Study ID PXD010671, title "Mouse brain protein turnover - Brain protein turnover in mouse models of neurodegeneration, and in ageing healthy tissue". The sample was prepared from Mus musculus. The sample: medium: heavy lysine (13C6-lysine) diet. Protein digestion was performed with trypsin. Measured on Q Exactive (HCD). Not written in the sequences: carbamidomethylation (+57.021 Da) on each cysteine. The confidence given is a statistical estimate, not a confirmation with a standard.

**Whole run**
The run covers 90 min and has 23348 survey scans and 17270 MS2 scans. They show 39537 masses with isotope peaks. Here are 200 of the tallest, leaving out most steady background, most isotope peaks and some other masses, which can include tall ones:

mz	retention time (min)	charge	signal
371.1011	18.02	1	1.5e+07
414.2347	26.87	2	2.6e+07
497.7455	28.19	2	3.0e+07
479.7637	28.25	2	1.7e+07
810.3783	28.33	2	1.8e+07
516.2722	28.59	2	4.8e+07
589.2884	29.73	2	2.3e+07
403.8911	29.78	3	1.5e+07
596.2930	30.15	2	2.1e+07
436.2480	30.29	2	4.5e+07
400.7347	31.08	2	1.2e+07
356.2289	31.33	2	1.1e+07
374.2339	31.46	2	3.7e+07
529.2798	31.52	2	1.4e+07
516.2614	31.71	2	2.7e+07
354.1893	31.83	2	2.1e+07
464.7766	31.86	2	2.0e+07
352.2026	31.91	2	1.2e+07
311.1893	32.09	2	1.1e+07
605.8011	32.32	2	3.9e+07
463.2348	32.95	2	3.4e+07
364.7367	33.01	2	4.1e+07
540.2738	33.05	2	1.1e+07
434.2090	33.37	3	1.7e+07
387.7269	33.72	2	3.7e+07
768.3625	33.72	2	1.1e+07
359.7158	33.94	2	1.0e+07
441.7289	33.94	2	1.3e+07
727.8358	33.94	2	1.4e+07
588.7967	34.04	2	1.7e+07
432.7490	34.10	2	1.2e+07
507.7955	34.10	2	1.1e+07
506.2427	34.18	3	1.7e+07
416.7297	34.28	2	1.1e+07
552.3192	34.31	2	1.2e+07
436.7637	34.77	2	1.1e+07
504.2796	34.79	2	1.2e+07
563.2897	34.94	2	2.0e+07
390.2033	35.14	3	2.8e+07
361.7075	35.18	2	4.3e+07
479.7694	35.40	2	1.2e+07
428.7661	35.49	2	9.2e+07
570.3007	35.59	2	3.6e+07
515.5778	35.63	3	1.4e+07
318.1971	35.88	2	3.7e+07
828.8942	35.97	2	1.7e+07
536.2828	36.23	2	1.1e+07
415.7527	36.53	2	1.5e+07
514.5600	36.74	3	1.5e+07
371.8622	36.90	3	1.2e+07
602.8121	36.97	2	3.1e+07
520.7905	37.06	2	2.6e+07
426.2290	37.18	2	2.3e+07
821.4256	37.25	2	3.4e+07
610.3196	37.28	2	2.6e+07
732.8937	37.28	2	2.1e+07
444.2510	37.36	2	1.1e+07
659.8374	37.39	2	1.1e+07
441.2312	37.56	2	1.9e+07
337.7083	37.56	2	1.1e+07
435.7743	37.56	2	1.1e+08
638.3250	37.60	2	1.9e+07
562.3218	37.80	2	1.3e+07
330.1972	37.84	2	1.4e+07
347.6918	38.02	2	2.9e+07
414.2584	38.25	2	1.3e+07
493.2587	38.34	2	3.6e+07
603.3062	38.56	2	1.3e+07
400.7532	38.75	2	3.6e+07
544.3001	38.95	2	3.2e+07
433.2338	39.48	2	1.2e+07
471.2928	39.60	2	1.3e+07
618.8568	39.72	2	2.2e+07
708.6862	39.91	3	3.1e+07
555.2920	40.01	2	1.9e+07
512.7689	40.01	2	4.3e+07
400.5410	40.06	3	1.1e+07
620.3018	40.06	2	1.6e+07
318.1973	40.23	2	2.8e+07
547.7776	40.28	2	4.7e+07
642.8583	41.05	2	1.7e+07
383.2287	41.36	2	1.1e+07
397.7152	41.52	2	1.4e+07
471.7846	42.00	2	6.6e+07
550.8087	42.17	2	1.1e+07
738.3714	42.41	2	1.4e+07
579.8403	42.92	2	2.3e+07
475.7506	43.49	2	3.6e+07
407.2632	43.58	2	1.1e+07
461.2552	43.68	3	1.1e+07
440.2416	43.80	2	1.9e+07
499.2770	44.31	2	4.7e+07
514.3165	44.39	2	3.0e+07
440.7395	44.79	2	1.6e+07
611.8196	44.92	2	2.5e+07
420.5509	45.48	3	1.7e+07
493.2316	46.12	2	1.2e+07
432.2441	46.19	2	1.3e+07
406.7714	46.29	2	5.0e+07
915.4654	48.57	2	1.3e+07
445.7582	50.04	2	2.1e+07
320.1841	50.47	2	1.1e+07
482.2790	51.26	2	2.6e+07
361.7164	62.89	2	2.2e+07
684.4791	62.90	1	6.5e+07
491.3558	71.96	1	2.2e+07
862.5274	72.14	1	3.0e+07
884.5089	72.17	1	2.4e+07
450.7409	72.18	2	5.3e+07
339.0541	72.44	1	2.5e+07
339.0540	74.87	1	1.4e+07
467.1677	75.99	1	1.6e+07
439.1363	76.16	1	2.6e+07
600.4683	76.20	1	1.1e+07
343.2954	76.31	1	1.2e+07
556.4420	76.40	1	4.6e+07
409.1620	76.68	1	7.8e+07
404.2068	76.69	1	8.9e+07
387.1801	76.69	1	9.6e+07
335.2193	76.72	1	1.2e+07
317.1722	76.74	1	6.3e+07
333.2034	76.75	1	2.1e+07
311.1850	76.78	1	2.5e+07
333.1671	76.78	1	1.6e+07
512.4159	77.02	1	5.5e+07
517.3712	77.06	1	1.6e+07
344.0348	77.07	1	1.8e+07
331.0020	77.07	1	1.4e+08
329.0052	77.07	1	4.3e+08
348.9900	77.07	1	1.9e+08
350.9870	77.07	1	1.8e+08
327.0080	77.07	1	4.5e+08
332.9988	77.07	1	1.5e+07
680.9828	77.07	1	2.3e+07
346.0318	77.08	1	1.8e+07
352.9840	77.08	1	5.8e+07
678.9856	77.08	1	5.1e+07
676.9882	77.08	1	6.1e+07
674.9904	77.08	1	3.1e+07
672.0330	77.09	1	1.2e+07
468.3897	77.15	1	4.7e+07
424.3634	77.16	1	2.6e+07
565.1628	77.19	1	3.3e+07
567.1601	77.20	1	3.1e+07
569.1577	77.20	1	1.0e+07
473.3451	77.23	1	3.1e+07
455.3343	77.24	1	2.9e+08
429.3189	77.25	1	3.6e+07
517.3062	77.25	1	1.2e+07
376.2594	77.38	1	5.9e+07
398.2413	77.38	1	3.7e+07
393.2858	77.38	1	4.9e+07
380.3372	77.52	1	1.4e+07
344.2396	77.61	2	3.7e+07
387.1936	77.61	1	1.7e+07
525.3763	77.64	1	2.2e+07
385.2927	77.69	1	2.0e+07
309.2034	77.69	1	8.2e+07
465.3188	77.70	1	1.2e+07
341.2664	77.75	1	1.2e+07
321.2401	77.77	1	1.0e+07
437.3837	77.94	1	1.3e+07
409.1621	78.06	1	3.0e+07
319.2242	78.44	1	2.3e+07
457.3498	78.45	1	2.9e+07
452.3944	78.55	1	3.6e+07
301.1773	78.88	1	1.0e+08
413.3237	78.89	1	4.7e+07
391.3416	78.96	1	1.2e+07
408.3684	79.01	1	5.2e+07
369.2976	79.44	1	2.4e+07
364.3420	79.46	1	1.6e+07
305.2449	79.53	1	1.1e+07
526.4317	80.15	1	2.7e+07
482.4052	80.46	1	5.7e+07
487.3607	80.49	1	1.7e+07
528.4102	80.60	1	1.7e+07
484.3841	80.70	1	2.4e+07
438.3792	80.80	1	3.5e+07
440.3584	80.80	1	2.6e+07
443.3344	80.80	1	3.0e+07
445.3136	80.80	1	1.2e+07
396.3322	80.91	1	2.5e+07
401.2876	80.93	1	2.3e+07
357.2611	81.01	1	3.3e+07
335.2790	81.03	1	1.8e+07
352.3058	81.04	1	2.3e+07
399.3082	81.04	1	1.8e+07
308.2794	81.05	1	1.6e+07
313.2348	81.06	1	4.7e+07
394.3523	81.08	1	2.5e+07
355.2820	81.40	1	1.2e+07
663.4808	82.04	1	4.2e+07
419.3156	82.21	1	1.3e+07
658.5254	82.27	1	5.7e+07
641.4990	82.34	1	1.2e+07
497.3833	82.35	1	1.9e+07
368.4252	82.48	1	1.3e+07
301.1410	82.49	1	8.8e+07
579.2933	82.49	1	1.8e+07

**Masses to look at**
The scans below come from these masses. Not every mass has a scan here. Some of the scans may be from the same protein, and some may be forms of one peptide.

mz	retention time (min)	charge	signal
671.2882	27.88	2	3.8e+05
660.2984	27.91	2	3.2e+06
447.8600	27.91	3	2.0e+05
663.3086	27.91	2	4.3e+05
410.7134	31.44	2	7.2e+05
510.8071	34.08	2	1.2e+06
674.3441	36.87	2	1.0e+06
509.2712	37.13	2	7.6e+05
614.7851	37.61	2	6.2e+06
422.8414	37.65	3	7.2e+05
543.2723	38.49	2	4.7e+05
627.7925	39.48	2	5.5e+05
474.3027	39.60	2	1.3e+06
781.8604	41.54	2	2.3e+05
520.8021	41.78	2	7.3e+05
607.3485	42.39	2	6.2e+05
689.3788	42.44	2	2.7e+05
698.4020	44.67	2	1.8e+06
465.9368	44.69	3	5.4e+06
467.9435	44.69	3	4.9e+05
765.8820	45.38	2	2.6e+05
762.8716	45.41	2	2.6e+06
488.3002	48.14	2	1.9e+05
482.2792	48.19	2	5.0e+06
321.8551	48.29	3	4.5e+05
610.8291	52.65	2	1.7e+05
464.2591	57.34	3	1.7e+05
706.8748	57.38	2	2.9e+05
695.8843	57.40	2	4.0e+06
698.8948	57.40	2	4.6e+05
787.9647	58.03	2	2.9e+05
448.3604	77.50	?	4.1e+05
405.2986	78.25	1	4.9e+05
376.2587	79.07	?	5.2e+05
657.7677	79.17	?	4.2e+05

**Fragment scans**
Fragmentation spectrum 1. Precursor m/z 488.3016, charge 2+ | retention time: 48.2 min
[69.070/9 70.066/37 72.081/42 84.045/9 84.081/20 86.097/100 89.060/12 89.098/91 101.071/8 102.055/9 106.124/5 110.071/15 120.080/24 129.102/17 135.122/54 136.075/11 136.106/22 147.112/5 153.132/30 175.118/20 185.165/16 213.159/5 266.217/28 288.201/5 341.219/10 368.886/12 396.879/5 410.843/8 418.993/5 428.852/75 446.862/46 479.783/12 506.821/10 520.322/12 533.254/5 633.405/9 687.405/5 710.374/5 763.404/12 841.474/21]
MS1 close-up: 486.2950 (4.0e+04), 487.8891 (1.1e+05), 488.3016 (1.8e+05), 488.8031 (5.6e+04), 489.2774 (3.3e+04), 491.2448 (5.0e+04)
Matches:
1. K[Label:13C(6)]GEIFELK[Label:13C(6)] (confidence 0.40)
Matched peaks: 84.045 (imm. E-H2O) | 86.097 (imm. L/I) | 102.055 (imm. E) | 120.080 (imm. F) | 135.122 (y1-H2O) | 136.106 (y1-NH3) | 153.132 (y1) | 175.118 (b2-NH3) | 266.217 (y2) | 479.783 (prec-NH3^2) | 710.374 (b6) | 841.474 (y7)

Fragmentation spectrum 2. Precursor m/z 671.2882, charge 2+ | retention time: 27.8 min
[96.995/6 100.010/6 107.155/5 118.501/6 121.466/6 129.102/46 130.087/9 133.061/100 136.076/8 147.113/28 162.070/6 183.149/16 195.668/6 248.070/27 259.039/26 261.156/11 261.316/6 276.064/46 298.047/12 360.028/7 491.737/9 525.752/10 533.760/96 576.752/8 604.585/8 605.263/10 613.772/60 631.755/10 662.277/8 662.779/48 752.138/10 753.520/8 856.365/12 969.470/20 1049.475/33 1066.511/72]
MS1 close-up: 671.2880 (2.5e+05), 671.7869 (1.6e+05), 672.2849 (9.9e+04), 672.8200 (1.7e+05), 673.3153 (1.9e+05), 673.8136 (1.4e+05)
Matches:
1. DCPLNTEAASNK with a sodium ion in place of a proton (+21.982 Da); the site is not settled (confidence 0.90)
Matched peaks: 129.102 (y1-H2O) | 130.087 (y1-NH3) | 147.113 (y1) | 248.070 (a2) | 261.156 (y2) | 276.064 (b2) | 533.760 (y10^2) | 605.263 (y11-NH3^2) | 613.772 (y11^2) | 662.277 (prec-H2O^2) | 662.779 (prec-NH3^2) | 856.365 (y8) | 969.470 (y9) | 1049.475 (y10-NH3) | 1066.511 (y10)

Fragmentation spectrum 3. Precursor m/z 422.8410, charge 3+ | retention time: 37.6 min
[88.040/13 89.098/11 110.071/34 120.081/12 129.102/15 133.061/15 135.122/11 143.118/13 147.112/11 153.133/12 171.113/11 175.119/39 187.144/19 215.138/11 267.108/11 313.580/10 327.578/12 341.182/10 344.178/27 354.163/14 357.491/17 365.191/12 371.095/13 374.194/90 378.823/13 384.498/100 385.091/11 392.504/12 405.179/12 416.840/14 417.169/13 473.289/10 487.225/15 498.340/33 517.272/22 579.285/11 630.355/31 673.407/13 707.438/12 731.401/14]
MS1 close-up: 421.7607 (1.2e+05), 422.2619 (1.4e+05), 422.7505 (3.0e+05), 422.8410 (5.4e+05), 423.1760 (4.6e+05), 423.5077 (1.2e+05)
Matches:
1. DCEDPNPLIR, carrying a calcium ion in place of two protons (+37.947 Da) at an undetermined site (confidence 0.40)
Matched peaks: 88.040 (a1) | 175.119 (y1) | 384.498 (y9^3) | 416.840 (prec-H2O^3) | 417.169 (prec-NH3^3) | 487.225 (y8-H2O^2) | 498.340 (y4)

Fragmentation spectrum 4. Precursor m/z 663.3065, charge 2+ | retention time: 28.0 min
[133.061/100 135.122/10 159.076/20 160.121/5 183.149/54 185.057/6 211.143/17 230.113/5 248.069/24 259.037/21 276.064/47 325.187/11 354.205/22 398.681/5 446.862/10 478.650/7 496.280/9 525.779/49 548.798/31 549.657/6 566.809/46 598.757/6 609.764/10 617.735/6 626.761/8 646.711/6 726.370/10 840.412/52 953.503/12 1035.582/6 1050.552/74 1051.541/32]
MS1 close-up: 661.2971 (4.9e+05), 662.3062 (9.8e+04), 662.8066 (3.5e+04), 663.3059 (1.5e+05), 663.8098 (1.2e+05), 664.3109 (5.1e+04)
Relative to scan 2, this peptide measures about 15.96 Da lighter. Recurring here: that scan's b2. Moved by the same mass, divided by the ion's charge: scan 2's y8 to 840.412, y9 to 953.503, y10 to 1050.552, y10^2 to 525.779.
Matches:
1. DCPLNTEAASNK[Label:13C(6)] (confidence 0.99)
Matched peaks: 135.122 (y1-H2O) | 159.076 (int. AS) | 183.149 (int. PL-CO) | 211.143 (int. PL) | 230.113 (int. AAS) | 248.069 (a2) | 276.064 (b2) | 325.187 (int. PLN) | 354.205 (y3) | 496.280 (y5) | 525.779 (y10^2) | 726.370 (y7) | 840.412 (y8) | 953.503 (y9) | 1050.552 (y10)

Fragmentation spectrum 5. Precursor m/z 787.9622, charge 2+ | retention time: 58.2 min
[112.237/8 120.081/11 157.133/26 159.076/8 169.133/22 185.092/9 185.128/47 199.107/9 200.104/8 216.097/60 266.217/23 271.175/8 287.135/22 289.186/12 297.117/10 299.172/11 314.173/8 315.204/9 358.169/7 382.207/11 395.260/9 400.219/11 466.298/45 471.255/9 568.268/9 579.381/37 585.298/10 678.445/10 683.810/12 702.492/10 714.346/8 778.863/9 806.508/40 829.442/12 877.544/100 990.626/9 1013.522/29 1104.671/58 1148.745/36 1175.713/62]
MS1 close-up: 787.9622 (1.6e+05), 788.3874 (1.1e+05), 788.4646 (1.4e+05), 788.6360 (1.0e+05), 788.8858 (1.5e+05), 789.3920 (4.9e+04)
Matches:
1. LASQANIAQVLAELK[Label:13C(6)] (confidence 0.99)
Matched peaks: 157.133 (a2) | 159.076 (int. AS) | 185.128 (b2) | 200.104 (int. QA) | 216.097 (int. SQ) | 266.217 (y2) | 287.135 (int. ASQ) | 299.172 (int. ANI) | 314.173 (int. LAE) | 382.207 (b4-H2O) | 395.260 (y3) | 400.219 (b4) | 466.298 (y4) | 471.255 (b5) | 568.268 (b6-NH3) | 579.381 (y5) | 585.298 (b6) | 678.445 (y6) | 806.508 (y7) | 877.544 (y8) | 990.626 (y9) | 1104.671 (y10) | 1175.713 (y11)

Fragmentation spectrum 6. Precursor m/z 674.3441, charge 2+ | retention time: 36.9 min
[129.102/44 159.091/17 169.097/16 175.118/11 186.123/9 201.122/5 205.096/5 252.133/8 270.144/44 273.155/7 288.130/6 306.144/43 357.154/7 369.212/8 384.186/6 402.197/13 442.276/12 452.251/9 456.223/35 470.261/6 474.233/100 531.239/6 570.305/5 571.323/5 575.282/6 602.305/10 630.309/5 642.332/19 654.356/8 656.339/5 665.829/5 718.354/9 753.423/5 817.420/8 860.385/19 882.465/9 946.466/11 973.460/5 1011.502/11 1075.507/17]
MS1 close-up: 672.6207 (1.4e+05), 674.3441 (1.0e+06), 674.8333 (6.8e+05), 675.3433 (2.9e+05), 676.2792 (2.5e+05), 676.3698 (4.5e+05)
Matches:
1. QMSVRSSEGIPR with an M+1 precursor (confidence 0.80)
Matched peaks: 175.118 (y1) | 442.276 (y4) | 571.323 (y5) | 602.305 (b5) | 1075.507 (b10)

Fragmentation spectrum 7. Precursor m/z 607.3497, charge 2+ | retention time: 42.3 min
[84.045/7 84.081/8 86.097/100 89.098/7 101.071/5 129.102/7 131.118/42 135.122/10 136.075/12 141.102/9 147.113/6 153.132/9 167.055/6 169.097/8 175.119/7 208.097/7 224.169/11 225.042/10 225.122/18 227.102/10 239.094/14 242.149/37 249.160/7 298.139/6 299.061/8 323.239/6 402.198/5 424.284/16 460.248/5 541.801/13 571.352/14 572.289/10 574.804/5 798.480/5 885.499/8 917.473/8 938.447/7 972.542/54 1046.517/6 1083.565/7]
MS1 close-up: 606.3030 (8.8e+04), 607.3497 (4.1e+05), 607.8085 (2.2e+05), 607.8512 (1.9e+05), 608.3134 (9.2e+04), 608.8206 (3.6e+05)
Matches:
1. LQSSNIFTVAK[Label:13C(6)] (confidence 0.99)
Matched peaks: 84.045 (imm. Q-NH3) | 86.097 (imm. L/I) | 101.071 (imm. Q) | 135.122 (y1-H2O) | 153.132 (y1) | 224.169 (y2) | 225.122 (b2-NH3) | 242.149 (b2) | 323.239 (y3) | 402.198 (int. SSNI) | 424.284 (y4) | 541.801 (y10-H2O^2) | 571.352 (y5) | 798.480 (y7) | 972.542 (y9) | 1083.565 (y10-NH3)

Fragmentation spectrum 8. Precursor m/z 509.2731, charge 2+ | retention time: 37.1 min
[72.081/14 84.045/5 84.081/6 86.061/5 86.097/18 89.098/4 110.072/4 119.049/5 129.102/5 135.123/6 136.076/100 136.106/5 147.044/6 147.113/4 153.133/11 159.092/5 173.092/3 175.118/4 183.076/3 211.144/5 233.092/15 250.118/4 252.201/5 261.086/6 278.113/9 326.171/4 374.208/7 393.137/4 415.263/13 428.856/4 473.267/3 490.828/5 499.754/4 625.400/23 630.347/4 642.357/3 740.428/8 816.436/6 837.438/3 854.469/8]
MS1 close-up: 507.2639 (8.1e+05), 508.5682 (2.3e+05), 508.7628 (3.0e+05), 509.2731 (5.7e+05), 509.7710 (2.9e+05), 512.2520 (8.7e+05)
Matches:
1. YNDPIYVK[Label:13C(6)] (confidence 0.99)
Matched peaks: 72.081 (imm. V) | 86.097 (imm. L/I) | 135.123 (y1-H2O) | 136.076 (imm. Y) | 136.106 (y1-NH3) | 153.133 (y1) | 211.144 (int. PI) | 250.118 (a2) | 252.201 (y2) | 261.086 (b2-NH3) | 278.113 (b2) | 326.171 (int. DPI) | 374.208 (int. PIY) | 393.137 (b3) | 415.263 (y3) | 625.400 (y5) | 740.428 (y6) | 837.438 (y7-NH3) | 854.469 (y7)

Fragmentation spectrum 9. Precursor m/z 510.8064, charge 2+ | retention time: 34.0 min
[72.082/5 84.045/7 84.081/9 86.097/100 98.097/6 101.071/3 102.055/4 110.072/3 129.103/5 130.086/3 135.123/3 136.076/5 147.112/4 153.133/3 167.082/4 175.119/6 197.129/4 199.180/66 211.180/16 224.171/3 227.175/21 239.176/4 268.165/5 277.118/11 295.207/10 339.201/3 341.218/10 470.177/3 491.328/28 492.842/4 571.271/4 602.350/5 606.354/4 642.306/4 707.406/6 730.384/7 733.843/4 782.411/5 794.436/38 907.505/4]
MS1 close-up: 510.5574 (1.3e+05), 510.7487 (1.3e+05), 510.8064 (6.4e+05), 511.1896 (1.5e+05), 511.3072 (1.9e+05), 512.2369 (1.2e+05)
Matches:
1. LLSTDPVAAK[Label:13C(6)] (confidence 0.99)
Matched peaks: 72.082 (imm. V) | 86.097 (imm. L/I) | 135.123 (y1-H2O) | 153.133 (y1) | 197.129 (int. PV) | 199.180 (a2) | 224.171 (y2) | 227.175 (b2) | 268.165 (int. PVA) | 295.207 (y3) | 339.201 (int. PVAA) | 491.328 (y5) | 606.354 (y6) | 707.406 (y7) | 794.436 (y8)

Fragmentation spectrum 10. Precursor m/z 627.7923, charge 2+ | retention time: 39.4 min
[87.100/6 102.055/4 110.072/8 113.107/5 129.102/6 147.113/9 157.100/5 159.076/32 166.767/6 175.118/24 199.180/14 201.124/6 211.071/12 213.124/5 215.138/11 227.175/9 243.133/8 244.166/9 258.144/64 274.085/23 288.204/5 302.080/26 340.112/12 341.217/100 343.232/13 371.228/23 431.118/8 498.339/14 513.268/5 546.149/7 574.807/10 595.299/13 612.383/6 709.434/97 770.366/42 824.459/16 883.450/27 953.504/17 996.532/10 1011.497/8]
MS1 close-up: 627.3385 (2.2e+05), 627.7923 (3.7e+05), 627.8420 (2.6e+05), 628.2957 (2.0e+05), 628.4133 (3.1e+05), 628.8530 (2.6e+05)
Matches:
1. [Delta:H(2)C(2)]-DCEDPNPLIR (confidence 0.90)
Matched peaks: 102.055 (imm. E) | 175.118 (y1) | 274.085 (a2) | 288.204 (y2) | 302.080 (b2) | 431.118 (b3) | 498.339 (y4) | 546.149 (b4) | 612.383 (y5) | 709.434 (y6) | 824.459 (y7) | 953.504 (y8)

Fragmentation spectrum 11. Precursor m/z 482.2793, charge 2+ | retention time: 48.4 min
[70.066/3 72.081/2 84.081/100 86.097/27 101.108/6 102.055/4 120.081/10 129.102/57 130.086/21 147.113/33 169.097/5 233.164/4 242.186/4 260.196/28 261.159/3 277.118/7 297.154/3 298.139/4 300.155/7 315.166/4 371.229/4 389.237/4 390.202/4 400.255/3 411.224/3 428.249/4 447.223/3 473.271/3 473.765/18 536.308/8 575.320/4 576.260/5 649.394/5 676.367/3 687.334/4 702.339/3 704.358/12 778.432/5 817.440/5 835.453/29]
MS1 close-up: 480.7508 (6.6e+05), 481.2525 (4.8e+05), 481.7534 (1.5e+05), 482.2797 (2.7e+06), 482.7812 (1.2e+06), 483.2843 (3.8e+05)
Matches:
1. KGEIFELK (confidence 0.99)
Matched peaks: 84.081 (imm. K-NH3) | 86.097 (imm. L/I) | 101.108 (a1) | 102.055 (imm. E) | 120.081 (imm. F) | 129.102 (y1-H2O) | 130.086 (y1-NH3) | 147.113 (y1) | 169.097 (b2-NH3) | 233.164 (int. IF-CO) | 242.186 (y2-H2O) | 260.196 (y2) | 261.159 (int. IF) | 277.118 (int. FE) | 297.154 (b3-H2O) | 298.139 (b3-NH3) | 300.155 (int. GEI) | 315.166 (b3) | 371.229 (y3-H2O) | 389.237 (y3) | 390.202 (int. EIF) | 400.255 (a4) | 411.224 (b4-NH3) | 428.249 (b4) | 447.223 (int. GEIF) | 473.271 (prec-H2O^2) | 473.765 (prec-NH3^2) | 536.308 (y4) | 575.320 (b5) | 649.394 (y5) | 676.367 (a6) | 687.334 (b6-NH3) | 704.358 (b6) | 778.432 (y6) | 817.440 (b7) | 835.453 (y7)

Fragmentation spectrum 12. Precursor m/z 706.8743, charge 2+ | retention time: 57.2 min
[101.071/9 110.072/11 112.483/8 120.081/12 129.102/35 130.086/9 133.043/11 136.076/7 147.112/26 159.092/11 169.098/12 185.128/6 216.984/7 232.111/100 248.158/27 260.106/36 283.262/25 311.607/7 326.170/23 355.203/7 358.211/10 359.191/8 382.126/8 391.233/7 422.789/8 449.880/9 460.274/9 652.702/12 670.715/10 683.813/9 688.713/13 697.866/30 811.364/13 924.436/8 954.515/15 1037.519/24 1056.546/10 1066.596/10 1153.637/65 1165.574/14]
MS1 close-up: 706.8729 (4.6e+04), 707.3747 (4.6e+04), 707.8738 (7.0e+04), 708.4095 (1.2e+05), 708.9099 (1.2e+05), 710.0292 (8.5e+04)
Matches:
1. CVSTLLDLIQTK + a sodium ion in place of a proton (+21.982 Da) (site open) (confidence 0.90)
Matched peaks: 101.071 (imm. Q) | 129.102 (y1-H2O) | 130.086 (y1-NH3) | 133.043 (a1) | 147.112 (y1) | 232.111 (a2) | 248.158 (y2) | 260.106 (b2) | 358.211 (y3-H2O) | 359.191 (y3-NH3) | 697.866 (prec-H2O^2) | 811.364 (b7) | 924.436 (b8) | 1037.519 (b9) | 1066.596 (y9) | 1153.637 (y10) | 1165.574 (b10)

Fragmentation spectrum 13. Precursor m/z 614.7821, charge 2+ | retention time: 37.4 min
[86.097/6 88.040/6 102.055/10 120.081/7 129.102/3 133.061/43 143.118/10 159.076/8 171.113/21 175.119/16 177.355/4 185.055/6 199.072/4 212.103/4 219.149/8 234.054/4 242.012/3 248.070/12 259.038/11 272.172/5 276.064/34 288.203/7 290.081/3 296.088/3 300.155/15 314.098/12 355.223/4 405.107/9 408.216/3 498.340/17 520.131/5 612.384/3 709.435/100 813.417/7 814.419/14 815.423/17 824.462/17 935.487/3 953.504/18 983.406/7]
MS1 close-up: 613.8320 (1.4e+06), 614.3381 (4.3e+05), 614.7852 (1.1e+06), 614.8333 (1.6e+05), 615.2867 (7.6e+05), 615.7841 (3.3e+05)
Relative to scan 10, this peptide measures about 26.02 Da lighter. Shared peaks include scan 10's y1, y2, y4, y5, y6, y7 and y8. Moved by the same mass: scan 10's b2 to 276.064, b3 to 405.107, b4 to 520.131.
Matches:
1. DCEDPNPLIR (confidence 0.99)
Matched peaks: 86.097 (imm. L/I) | 88.040 (a1) | 102.055 (imm. E) | 175.119 (y1) | 212.103 (int. PN) | 248.070 (a2) | 276.064 (b2) | 288.203 (y2) | 290.081 (int. CE) | 355.223 (y6^2) | 405.107 (b3) | 498.340 (y4) | 520.131 (b4) | 612.384 (y5) | 709.435 (y6) | 824.462 (y7) | 935.487 (y8-H2O) | 953.504 (y8)

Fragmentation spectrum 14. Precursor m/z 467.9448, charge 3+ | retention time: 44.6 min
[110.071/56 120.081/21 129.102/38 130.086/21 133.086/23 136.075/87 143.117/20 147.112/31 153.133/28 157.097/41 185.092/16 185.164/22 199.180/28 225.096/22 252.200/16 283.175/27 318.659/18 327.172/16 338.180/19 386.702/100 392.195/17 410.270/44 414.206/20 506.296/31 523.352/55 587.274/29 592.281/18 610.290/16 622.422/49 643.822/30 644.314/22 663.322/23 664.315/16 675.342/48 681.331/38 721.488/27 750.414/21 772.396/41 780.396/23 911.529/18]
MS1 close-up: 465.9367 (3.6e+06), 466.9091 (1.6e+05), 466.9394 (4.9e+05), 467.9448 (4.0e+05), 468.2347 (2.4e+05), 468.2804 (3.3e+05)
Matches:
1. LSHANSAVVLSAVK[Label:13C(6)] (confidence 0.99)
Matched peaks: 110.071 (imm. H) | 153.133 (y1) | 252.200 (y2) | 338.180 (b3) | 410.270 (y4) | 523.352 (y5) | 592.281 (b6-H2O) | 610.290 (b6) | 622.422 (y6) | 663.322 (b7-H2O) | 681.331 (b7) | 721.488 (y7) | 780.396 (b8)

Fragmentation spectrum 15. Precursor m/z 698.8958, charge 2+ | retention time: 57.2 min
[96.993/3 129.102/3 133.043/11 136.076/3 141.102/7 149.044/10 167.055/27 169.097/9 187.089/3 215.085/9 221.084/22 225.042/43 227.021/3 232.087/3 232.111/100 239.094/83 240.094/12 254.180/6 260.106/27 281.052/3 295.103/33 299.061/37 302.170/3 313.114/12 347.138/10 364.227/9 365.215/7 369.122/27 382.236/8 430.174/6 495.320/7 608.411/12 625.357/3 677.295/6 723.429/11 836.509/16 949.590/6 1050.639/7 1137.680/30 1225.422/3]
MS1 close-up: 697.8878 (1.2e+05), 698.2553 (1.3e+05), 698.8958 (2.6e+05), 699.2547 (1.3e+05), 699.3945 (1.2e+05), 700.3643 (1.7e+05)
Against scan 12, the neutral mass is about 15.96 Da lighter. The peaks in common include that scan's b2. Moved by the same mass: that scan's y9 to 1050.639, y10 to 1137.680.
Matches:
1. CVSTLLDLIQTK[Label:13C(6)] (confidence 0.99)
Matched peaks: 133.043 (a1) | 232.111 (a2) | 254.180 (y2) | 260.106 (b2) | 302.170 (int. STL) | 347.138 (b3) | 364.227 (y3-H2O) | 365.215 (y3-NH3) | 382.236 (y3) | 430.174 (b4-H2O) | 495.320 (y4) | 608.411 (y5) | 723.429 (y6) | 836.509 (y7) | 949.590 (y8) | 1050.639 (y9) | 1137.680 (y10)

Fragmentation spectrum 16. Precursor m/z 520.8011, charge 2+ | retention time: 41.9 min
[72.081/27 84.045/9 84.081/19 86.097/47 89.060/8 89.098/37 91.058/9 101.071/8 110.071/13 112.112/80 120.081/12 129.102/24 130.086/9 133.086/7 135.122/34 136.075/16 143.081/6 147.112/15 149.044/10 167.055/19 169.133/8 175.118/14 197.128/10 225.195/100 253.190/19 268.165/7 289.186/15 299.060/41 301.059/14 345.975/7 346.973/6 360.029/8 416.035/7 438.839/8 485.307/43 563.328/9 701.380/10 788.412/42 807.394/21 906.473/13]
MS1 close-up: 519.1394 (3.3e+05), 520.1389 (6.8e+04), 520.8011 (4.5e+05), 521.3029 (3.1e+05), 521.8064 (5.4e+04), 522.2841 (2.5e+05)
Matches:
1. [Delta:H(2)C(2)]-LLSTDPVAAK (confidence 0.85)
Matched peaks: 72.081 (imm. V) | 84.081 (imm. K-NH3) | 86.097 (imm. L/I) | 112.112 (a1) | 129.102 (y1-H2O) | 130.086 (y1-NH3) | 143.081 (int. AA) | 147.112 (y1) | 169.133 (int. PV-CO) | 197.128 (int. PV) | 225.195 (a2) | 253.190 (b2) | 268.165 (int. PVA) | 289.186 (y3) | 485.307 (y5) | 701.380 (y7) | 788.412 (y8)

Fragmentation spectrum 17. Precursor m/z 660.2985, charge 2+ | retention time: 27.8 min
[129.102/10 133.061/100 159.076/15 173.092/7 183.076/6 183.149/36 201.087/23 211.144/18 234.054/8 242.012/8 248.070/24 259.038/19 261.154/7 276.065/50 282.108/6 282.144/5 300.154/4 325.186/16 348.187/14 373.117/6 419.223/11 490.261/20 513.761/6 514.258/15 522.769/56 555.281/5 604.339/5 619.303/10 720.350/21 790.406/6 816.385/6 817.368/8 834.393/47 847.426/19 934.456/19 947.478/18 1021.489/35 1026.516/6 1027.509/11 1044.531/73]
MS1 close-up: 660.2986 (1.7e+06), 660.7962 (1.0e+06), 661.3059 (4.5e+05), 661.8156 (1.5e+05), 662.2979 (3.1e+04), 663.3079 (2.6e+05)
Compared with scan 4, this peptide measures about 6.02 Da lighter. Recurring here: scan 4's b2. Moved by the same mass: that scan's y3 to 348.187, y5 to 490.261, y7 to 720.350, y8 to 834.393, y9 to 947.478.
Matches:
1. DCPLNTEAASNK (confidence 0.99)
Matched peaks: 129.102 (y1-H2O) | 159.076 (int. AS) | 183.149 (int. PL-CO) | 211.144 (int. PL) | 248.070 (a2) | 261.154 (y2) | 276.065 (b2) | 325.186 (int. PLN) | 348.187 (y3) | 373.117 (b3) | 419.223 (y4) | 490.261 (y5) | 513.761 (y10-H2O^2) | 514.258 (y10-NH3^2) | 522.769 (y10^2) | 555.281 (int. PLNTE) | 619.303 (y6) | 720.350 (y7) | 816.385 (y8-H2O) | 817.368 (y8-NH3) | 834.393 (y8) | 947.478 (y9) | 1026.516 (y10-H2O) | 1027.509 (y10-NH3) | 1044.531 (y10)
Probable co-eluting peptide: EAVSSGEGGSVSVR (2+, m/z 660.82): 201.087 (b2) | 300.154 (b3) | 604.339 (y6) | 790.406 (y8) | 847.426 (y9) | 934.456 (y10) | 1021.489 (y11)

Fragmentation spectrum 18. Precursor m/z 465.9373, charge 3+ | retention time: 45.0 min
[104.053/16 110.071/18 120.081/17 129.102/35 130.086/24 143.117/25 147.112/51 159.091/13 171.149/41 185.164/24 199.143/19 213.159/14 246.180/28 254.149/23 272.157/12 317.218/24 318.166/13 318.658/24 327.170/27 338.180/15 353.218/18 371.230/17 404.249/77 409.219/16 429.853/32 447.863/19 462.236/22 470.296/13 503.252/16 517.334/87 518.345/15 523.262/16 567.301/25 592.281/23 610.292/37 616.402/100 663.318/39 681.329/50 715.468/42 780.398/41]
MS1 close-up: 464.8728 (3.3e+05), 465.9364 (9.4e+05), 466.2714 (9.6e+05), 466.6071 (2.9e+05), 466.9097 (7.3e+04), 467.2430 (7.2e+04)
Against scan 14, the neutral mass is about 6.02 Da lighter. Recurring here: scan 14's b3, b6, b7 and b8. Shifted by that mass: scan 14's y1 to 147.112, y2 to 246.180, y4 to 404.249, y5 to 517.334, y6 to 616.402.
Matches:
1. LSHANSAVVLSAVK (confidence 0.99)
Matched peaks: 110.071 (imm. H) | 129.102 (y1-H2O) | 130.086 (y1-NH3) | 147.112 (y1) | 171.149 (int. VV-CO) | 185.164 (int. VL-CO) | 199.143 (int. VV) | 213.159 (int. VL) | 246.180 (y2) | 317.218 (y3) | 338.180 (b3) | 371.230 (int. VLSA) | 404.249 (y4) | 409.219 (b4) | 517.334 (y5) | 523.262 (b5) | 567.301 (b12-NH3^2) | 592.281 (b6-H2O) | 610.292 (b6) | 616.402 (y6) | 663.318 (b7-H2O) | 681.329 (b7) | 715.468 (y7) | 780.398 (b8)

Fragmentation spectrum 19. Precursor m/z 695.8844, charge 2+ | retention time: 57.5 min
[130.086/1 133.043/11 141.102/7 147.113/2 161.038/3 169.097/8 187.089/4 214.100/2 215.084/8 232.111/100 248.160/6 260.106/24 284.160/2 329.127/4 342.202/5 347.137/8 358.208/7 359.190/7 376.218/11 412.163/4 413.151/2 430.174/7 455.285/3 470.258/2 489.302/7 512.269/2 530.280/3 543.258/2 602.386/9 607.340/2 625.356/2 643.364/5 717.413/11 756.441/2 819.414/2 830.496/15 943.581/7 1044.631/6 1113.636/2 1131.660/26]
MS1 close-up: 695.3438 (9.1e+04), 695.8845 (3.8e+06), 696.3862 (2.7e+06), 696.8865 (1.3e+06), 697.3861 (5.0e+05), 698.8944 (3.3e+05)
Against scan 15, this peptide measures about 6.02 Da lighter. The peaks in common include scan 15's b2 and b3. Moved by the same mass: scan 15's y2 to 248.160, y3 to 376.218, y4 to 489.302, y5 to 602.386, y6 to 717.413.
Matches:
1. CVSTLLDLIQTK (confidence 0.99)
Matched peaks: 130.086 (y1-NH3) | 133.043 (a1) | 147.113 (y1) | 232.111 (a2) | 248.160 (y2) | 260.106 (b2) | 329.127 (b3-H2O) | 342.202 (int. LLD) | 347.137 (b3) | 358.208 (y3-H2O) | 359.190 (y3-NH3) | 376.218 (y3) | 430.174 (b4-H2O) | 455.285 (int. LLDL) | 470.258 (int. DLIQ) | 489.302 (y4) | 543.258 (b5-H2O) | 602.386 (y5) | 717.413 (y6) | 830.496 (y7) | 943.581 (y8) | 1044.631 (y9) | 1131.660 (y10)

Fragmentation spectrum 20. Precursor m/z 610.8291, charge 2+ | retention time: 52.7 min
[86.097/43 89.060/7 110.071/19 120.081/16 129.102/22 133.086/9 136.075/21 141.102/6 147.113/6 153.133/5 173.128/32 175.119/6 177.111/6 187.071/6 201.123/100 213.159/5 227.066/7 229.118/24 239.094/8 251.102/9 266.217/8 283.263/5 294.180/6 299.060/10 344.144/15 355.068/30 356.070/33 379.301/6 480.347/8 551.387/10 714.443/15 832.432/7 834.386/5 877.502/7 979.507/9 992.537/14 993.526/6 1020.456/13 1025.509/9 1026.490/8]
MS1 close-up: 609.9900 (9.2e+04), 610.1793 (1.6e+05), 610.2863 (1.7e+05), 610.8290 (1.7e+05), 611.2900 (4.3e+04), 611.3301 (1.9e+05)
Matches:
1. DLDYYATLLK[Label:13C(6)] (confidence 0.99)
Matched peaks: 86.097 (imm. L/I) | 136.075 (imm. Y) | 153.133 (y1) | 201.123 (a2) | 229.118 (b2) | 266.217 (y2) | 344.144 (b3) | 379.301 (y3) | 480.347 (y4) | 551.387 (y5) | 714.443 (y6) | 877.502 (y7) | 992.537 (y8)

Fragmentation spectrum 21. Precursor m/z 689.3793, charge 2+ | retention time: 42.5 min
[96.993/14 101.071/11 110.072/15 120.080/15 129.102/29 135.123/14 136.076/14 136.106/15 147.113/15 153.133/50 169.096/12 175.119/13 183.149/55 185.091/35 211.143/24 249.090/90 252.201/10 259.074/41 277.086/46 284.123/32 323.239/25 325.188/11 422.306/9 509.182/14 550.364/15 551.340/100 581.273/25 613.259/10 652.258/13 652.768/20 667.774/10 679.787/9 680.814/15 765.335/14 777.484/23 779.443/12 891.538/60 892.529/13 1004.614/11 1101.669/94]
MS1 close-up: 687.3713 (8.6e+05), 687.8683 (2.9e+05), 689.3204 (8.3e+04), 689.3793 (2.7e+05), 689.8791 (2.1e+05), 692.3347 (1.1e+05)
Matches:
1. M[Oxidation]EPLNNLQVAVK[Label:13C(6)] (confidence 0.99)
Matched peaks: 101.071 (imm. Q) | 135.123 (y1-H2O) | 136.106 (y1-NH3) | 153.133 (y1) | 183.149 (int. PL-CO) | 211.143 (int. PL) | 249.090 (a2) | 252.201 (y2) | 259.074 (b2-H2O) | 277.086 (b2) | 323.239 (y3) | 325.188 (int. PLN) | 422.306 (y4) | 550.364 (y5) | 551.340 (y10^2) | 777.484 (y7) | 891.538 (y8) | 1004.614 (y9) | 1101.669 (y10)

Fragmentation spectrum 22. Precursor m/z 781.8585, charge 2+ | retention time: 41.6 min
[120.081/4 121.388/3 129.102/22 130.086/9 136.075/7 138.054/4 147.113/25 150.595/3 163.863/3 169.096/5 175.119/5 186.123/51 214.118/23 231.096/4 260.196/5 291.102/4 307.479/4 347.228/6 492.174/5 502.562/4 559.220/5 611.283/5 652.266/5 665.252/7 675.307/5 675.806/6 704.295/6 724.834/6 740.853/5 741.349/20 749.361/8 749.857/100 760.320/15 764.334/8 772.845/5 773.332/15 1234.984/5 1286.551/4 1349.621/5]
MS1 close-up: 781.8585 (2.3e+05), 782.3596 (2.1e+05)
Matches:
1. NVEGQDM[Oxidation]LYQSLK plus a sodium ion in place of a proton (+21.982 Da), site not determined (confidence 0.90)
Matched peaks: 129.102 (y1-H2O) | 130.086 (y1-NH3) | 136.075 (imm. Y) | 147.113 (y1) | 186.123 (a2) | 214.118 (b2) | 260.196 (y2) | 347.228 (y3) | 665.252 (b6) | 675.307 (y11^2) | 675.806 (y11^2 iso1) | 724.834 (y12^2) | 749.857 (prec-CH4SO^2) | 772.845 (prec-H2O^2)

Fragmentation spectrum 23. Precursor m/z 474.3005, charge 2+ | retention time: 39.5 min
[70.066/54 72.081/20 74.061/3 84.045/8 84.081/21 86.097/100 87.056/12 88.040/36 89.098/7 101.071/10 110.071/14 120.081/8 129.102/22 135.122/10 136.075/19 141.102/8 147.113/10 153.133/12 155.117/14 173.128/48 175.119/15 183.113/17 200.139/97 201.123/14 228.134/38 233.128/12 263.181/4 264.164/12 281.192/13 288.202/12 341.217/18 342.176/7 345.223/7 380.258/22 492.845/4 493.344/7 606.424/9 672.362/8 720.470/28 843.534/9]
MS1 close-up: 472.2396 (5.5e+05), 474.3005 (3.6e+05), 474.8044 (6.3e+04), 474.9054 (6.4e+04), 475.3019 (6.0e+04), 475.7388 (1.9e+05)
Matches:
1. NINLIVQK[Label:13C(6)] (confidence 0.99)
Matched peaks: 72.081 (imm. V) | 84.045 (imm. Q-NH3) | 86.097 (imm. L/I) | 87.056 (a1) | 101.071 (imm. Q) | 135.122 (y1-H2O) | 153.133 (y1) | 200.139 (a2) | 228.134 (b2) | 263.181 (y2-H2O) | 264.164 (y2-NH3) | 281.192 (y2) | 341.217 (int. INL) | 342.176 (b3) | 380.258 (y3) | 493.344 (y4) | 606.424 (y5) | 720.470 (y6)

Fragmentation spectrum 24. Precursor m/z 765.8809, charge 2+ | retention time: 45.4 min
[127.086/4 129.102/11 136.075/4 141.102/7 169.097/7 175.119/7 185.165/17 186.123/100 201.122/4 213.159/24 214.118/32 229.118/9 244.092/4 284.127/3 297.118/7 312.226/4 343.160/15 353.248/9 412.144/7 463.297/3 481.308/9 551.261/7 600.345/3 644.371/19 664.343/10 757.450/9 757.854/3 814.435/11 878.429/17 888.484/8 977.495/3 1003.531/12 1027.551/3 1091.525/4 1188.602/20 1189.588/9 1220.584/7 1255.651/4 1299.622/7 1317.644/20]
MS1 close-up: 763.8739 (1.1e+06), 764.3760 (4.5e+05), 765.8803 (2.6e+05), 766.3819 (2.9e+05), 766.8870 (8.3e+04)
Matches:
1. NVEGQDMLYQSLK[Label:13C(6)] (confidence 0.99)
Matched peaks: 136.075 (imm. Y) | 186.123 (a2) | 201.122 (int. SL) | 214.118 (b2) | 229.118 (int. VE) | 244.092 (int. QD) | 343.160 (b3) | 353.248 (y3) | 463.297 (y4-H2O) | 481.308 (y4) | 644.371 (y5) | 757.450 (y6) | 888.484 (y7) | 1003.531 (y8) | 1188.602 (y10) | 1299.622 (y11-H2O) | 1317.644 (y11)

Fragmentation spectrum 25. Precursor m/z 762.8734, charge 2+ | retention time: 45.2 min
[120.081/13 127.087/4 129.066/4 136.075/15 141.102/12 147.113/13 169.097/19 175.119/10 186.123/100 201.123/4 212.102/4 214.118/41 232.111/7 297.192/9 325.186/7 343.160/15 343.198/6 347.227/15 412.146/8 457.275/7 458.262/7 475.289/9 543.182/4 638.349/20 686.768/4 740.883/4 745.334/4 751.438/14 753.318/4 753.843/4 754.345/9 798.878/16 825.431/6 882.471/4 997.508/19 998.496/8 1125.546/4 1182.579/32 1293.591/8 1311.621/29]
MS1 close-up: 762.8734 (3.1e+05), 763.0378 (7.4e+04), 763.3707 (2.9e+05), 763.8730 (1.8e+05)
Against scan 24, the neutral mass is about 6.02 Da lighter. Recurring here: that scan's b2 and b3. Moved by the same mass: scan 24's y3 to 347.227, y4 to 475.289, y5 to 638.349, y6 to 751.438, y7 to 882.471.
Matches:
1. NVEGQDMLYQSLK (confidence 0.99)
Matched peaks: 136.075 (imm. Y) | 147.113 (y1) | 186.123 (a2) | 201.123 (int. SL) | 214.118 (b2) | 343.160 (b3) | 347.227 (y3) | 457.275 (y4-H2O) | 458.262 (y4-NH3) | 475.289 (y4) | 638.349 (y5) | 751.438 (y6) | 882.471 (y7) | 997.508 (y8) | 1125.546 (y9) | 1182.579 (y10) | 1311.621 (y11)

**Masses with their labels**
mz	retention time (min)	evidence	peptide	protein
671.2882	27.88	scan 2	DCPLNTEAASNK with a sodium ion in place of a proton (+21.982 Da) (unlocalised)	Ap1b1
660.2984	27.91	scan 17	DCPLNTEAASNK	Ap1b1
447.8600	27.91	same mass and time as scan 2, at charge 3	DCPLNTEAASNK with a sodium ion in place of a proton (+21.982 Da) (unlocalised)	Ap1b1
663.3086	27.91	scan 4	DCPLNTEAASNK[Label:13C(6)]	Ap1b1
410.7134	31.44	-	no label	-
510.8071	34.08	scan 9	LLSTDPVAAK[Label:13C(6)]	Ap1b1
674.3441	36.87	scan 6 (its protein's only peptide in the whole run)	QMSVRSSEGIPR with an M+1 precursor (uncertain)	Bcas1, if the peptide is right (rests on one peptide)
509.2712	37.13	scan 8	YNDPIYVK[Label:13C(6)]	Ap1b1 (or a close relative)
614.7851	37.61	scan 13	DCEDPNPLIR	Ap1b1 (or a close relative)
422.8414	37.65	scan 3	DCEDPNPLIR with a calcium ion in place of two protons (+37.947 Da) (unlocalised) (only a guess)	Ap1b1 (or a close relative), if the peptide is right
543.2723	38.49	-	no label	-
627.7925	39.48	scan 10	[Delta:H(2)C(2)]-DCEDPNPLIR	Ap1b1 (or a close relative)
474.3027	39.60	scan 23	NINLIVQK[Label:13C(6)]	Ap1b1 (or a close relative)
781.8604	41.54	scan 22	NVEGQDM[Oxidation]LYQSLK with a sodium ion in place of a proton (+21.982 Da); the site is not settled	Ap1b1 (or a close relative)
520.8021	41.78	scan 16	[Delta:H(2)C(2)]-LLSTDPVAAK	Ap1b1
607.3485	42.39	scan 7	LQSSNIFTVAK[Label:13C(6)]	Ap1b1
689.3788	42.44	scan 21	M[Oxidation]EPLNNLQVAVK[Label:13C(6)]	Ap1b1 (or a close relative)
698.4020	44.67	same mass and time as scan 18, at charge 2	LSHANSAVVLSAVK	Ap1b1 (or a close relative)
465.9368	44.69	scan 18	LSHANSAVVLSAVK	Ap1b1 (or a close relative)
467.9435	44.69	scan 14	LSHANSAVVLSAVK[Label:13C(6)]	Ap1b1 (or a close relative)
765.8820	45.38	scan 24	NVEGQDMLYQSLK[Label:13C(6)]	Ap1b1 (or a close relative)
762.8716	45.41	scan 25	NVEGQDMLYQSLK	Ap1b1 (or a close relative)
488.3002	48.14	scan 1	K[Label:13C(6)]GEIFELK[Label:13C(6)] (only a guess)	Ap1b1 (or a close relative), if the peptide is right
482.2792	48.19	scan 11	KGEIFELK	Ap1b1 (or a close relative)
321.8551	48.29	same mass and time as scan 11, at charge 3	KGEIFELK	Ap1b1 (or a close relative)
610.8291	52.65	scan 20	DLDYYATLLK[Label:13C(6)]	Ap1b1
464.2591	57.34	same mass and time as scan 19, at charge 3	CVSTLLDLIQTK	Ap1b1 (or a close relative)
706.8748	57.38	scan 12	CVSTLLDLIQTK and a sodium ion in place of a proton (+21.982 Da), position not fixed by the fragments	Ap1b1 (or a close relative)
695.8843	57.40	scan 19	CVSTLLDLIQTK	Ap1b1 (or a close relative)
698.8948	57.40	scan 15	CVSTLLDLIQTK[Label:13C(6)]	Ap1b1 (or a close relative)
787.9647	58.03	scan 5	LASQANIAQVLAELK[Label:13C(6)]	Ap1b1 (or a close relative)
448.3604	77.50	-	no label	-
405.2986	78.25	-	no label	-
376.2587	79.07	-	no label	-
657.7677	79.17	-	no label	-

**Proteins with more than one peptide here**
- Scans 2, 4, 5, 7, 8, 9, 10, 11, 12, 13, 14, 15, 16, 17, 18, 19, 20, 21, 22, 23, 24 and 25: 13 peptides of AP-1 complex subunit beta-1 (Ap1b1, O35643). These scans cover residues 12-19, 94-103, 248-261, 273-282, 305-312, 328-335, 345-359, 391-402, 529-538, 803-814, 862-884 and 886-898 of its 943 residues. 9 of the peptides could also come from a close relative. Scans 1 and 3 may belong here too.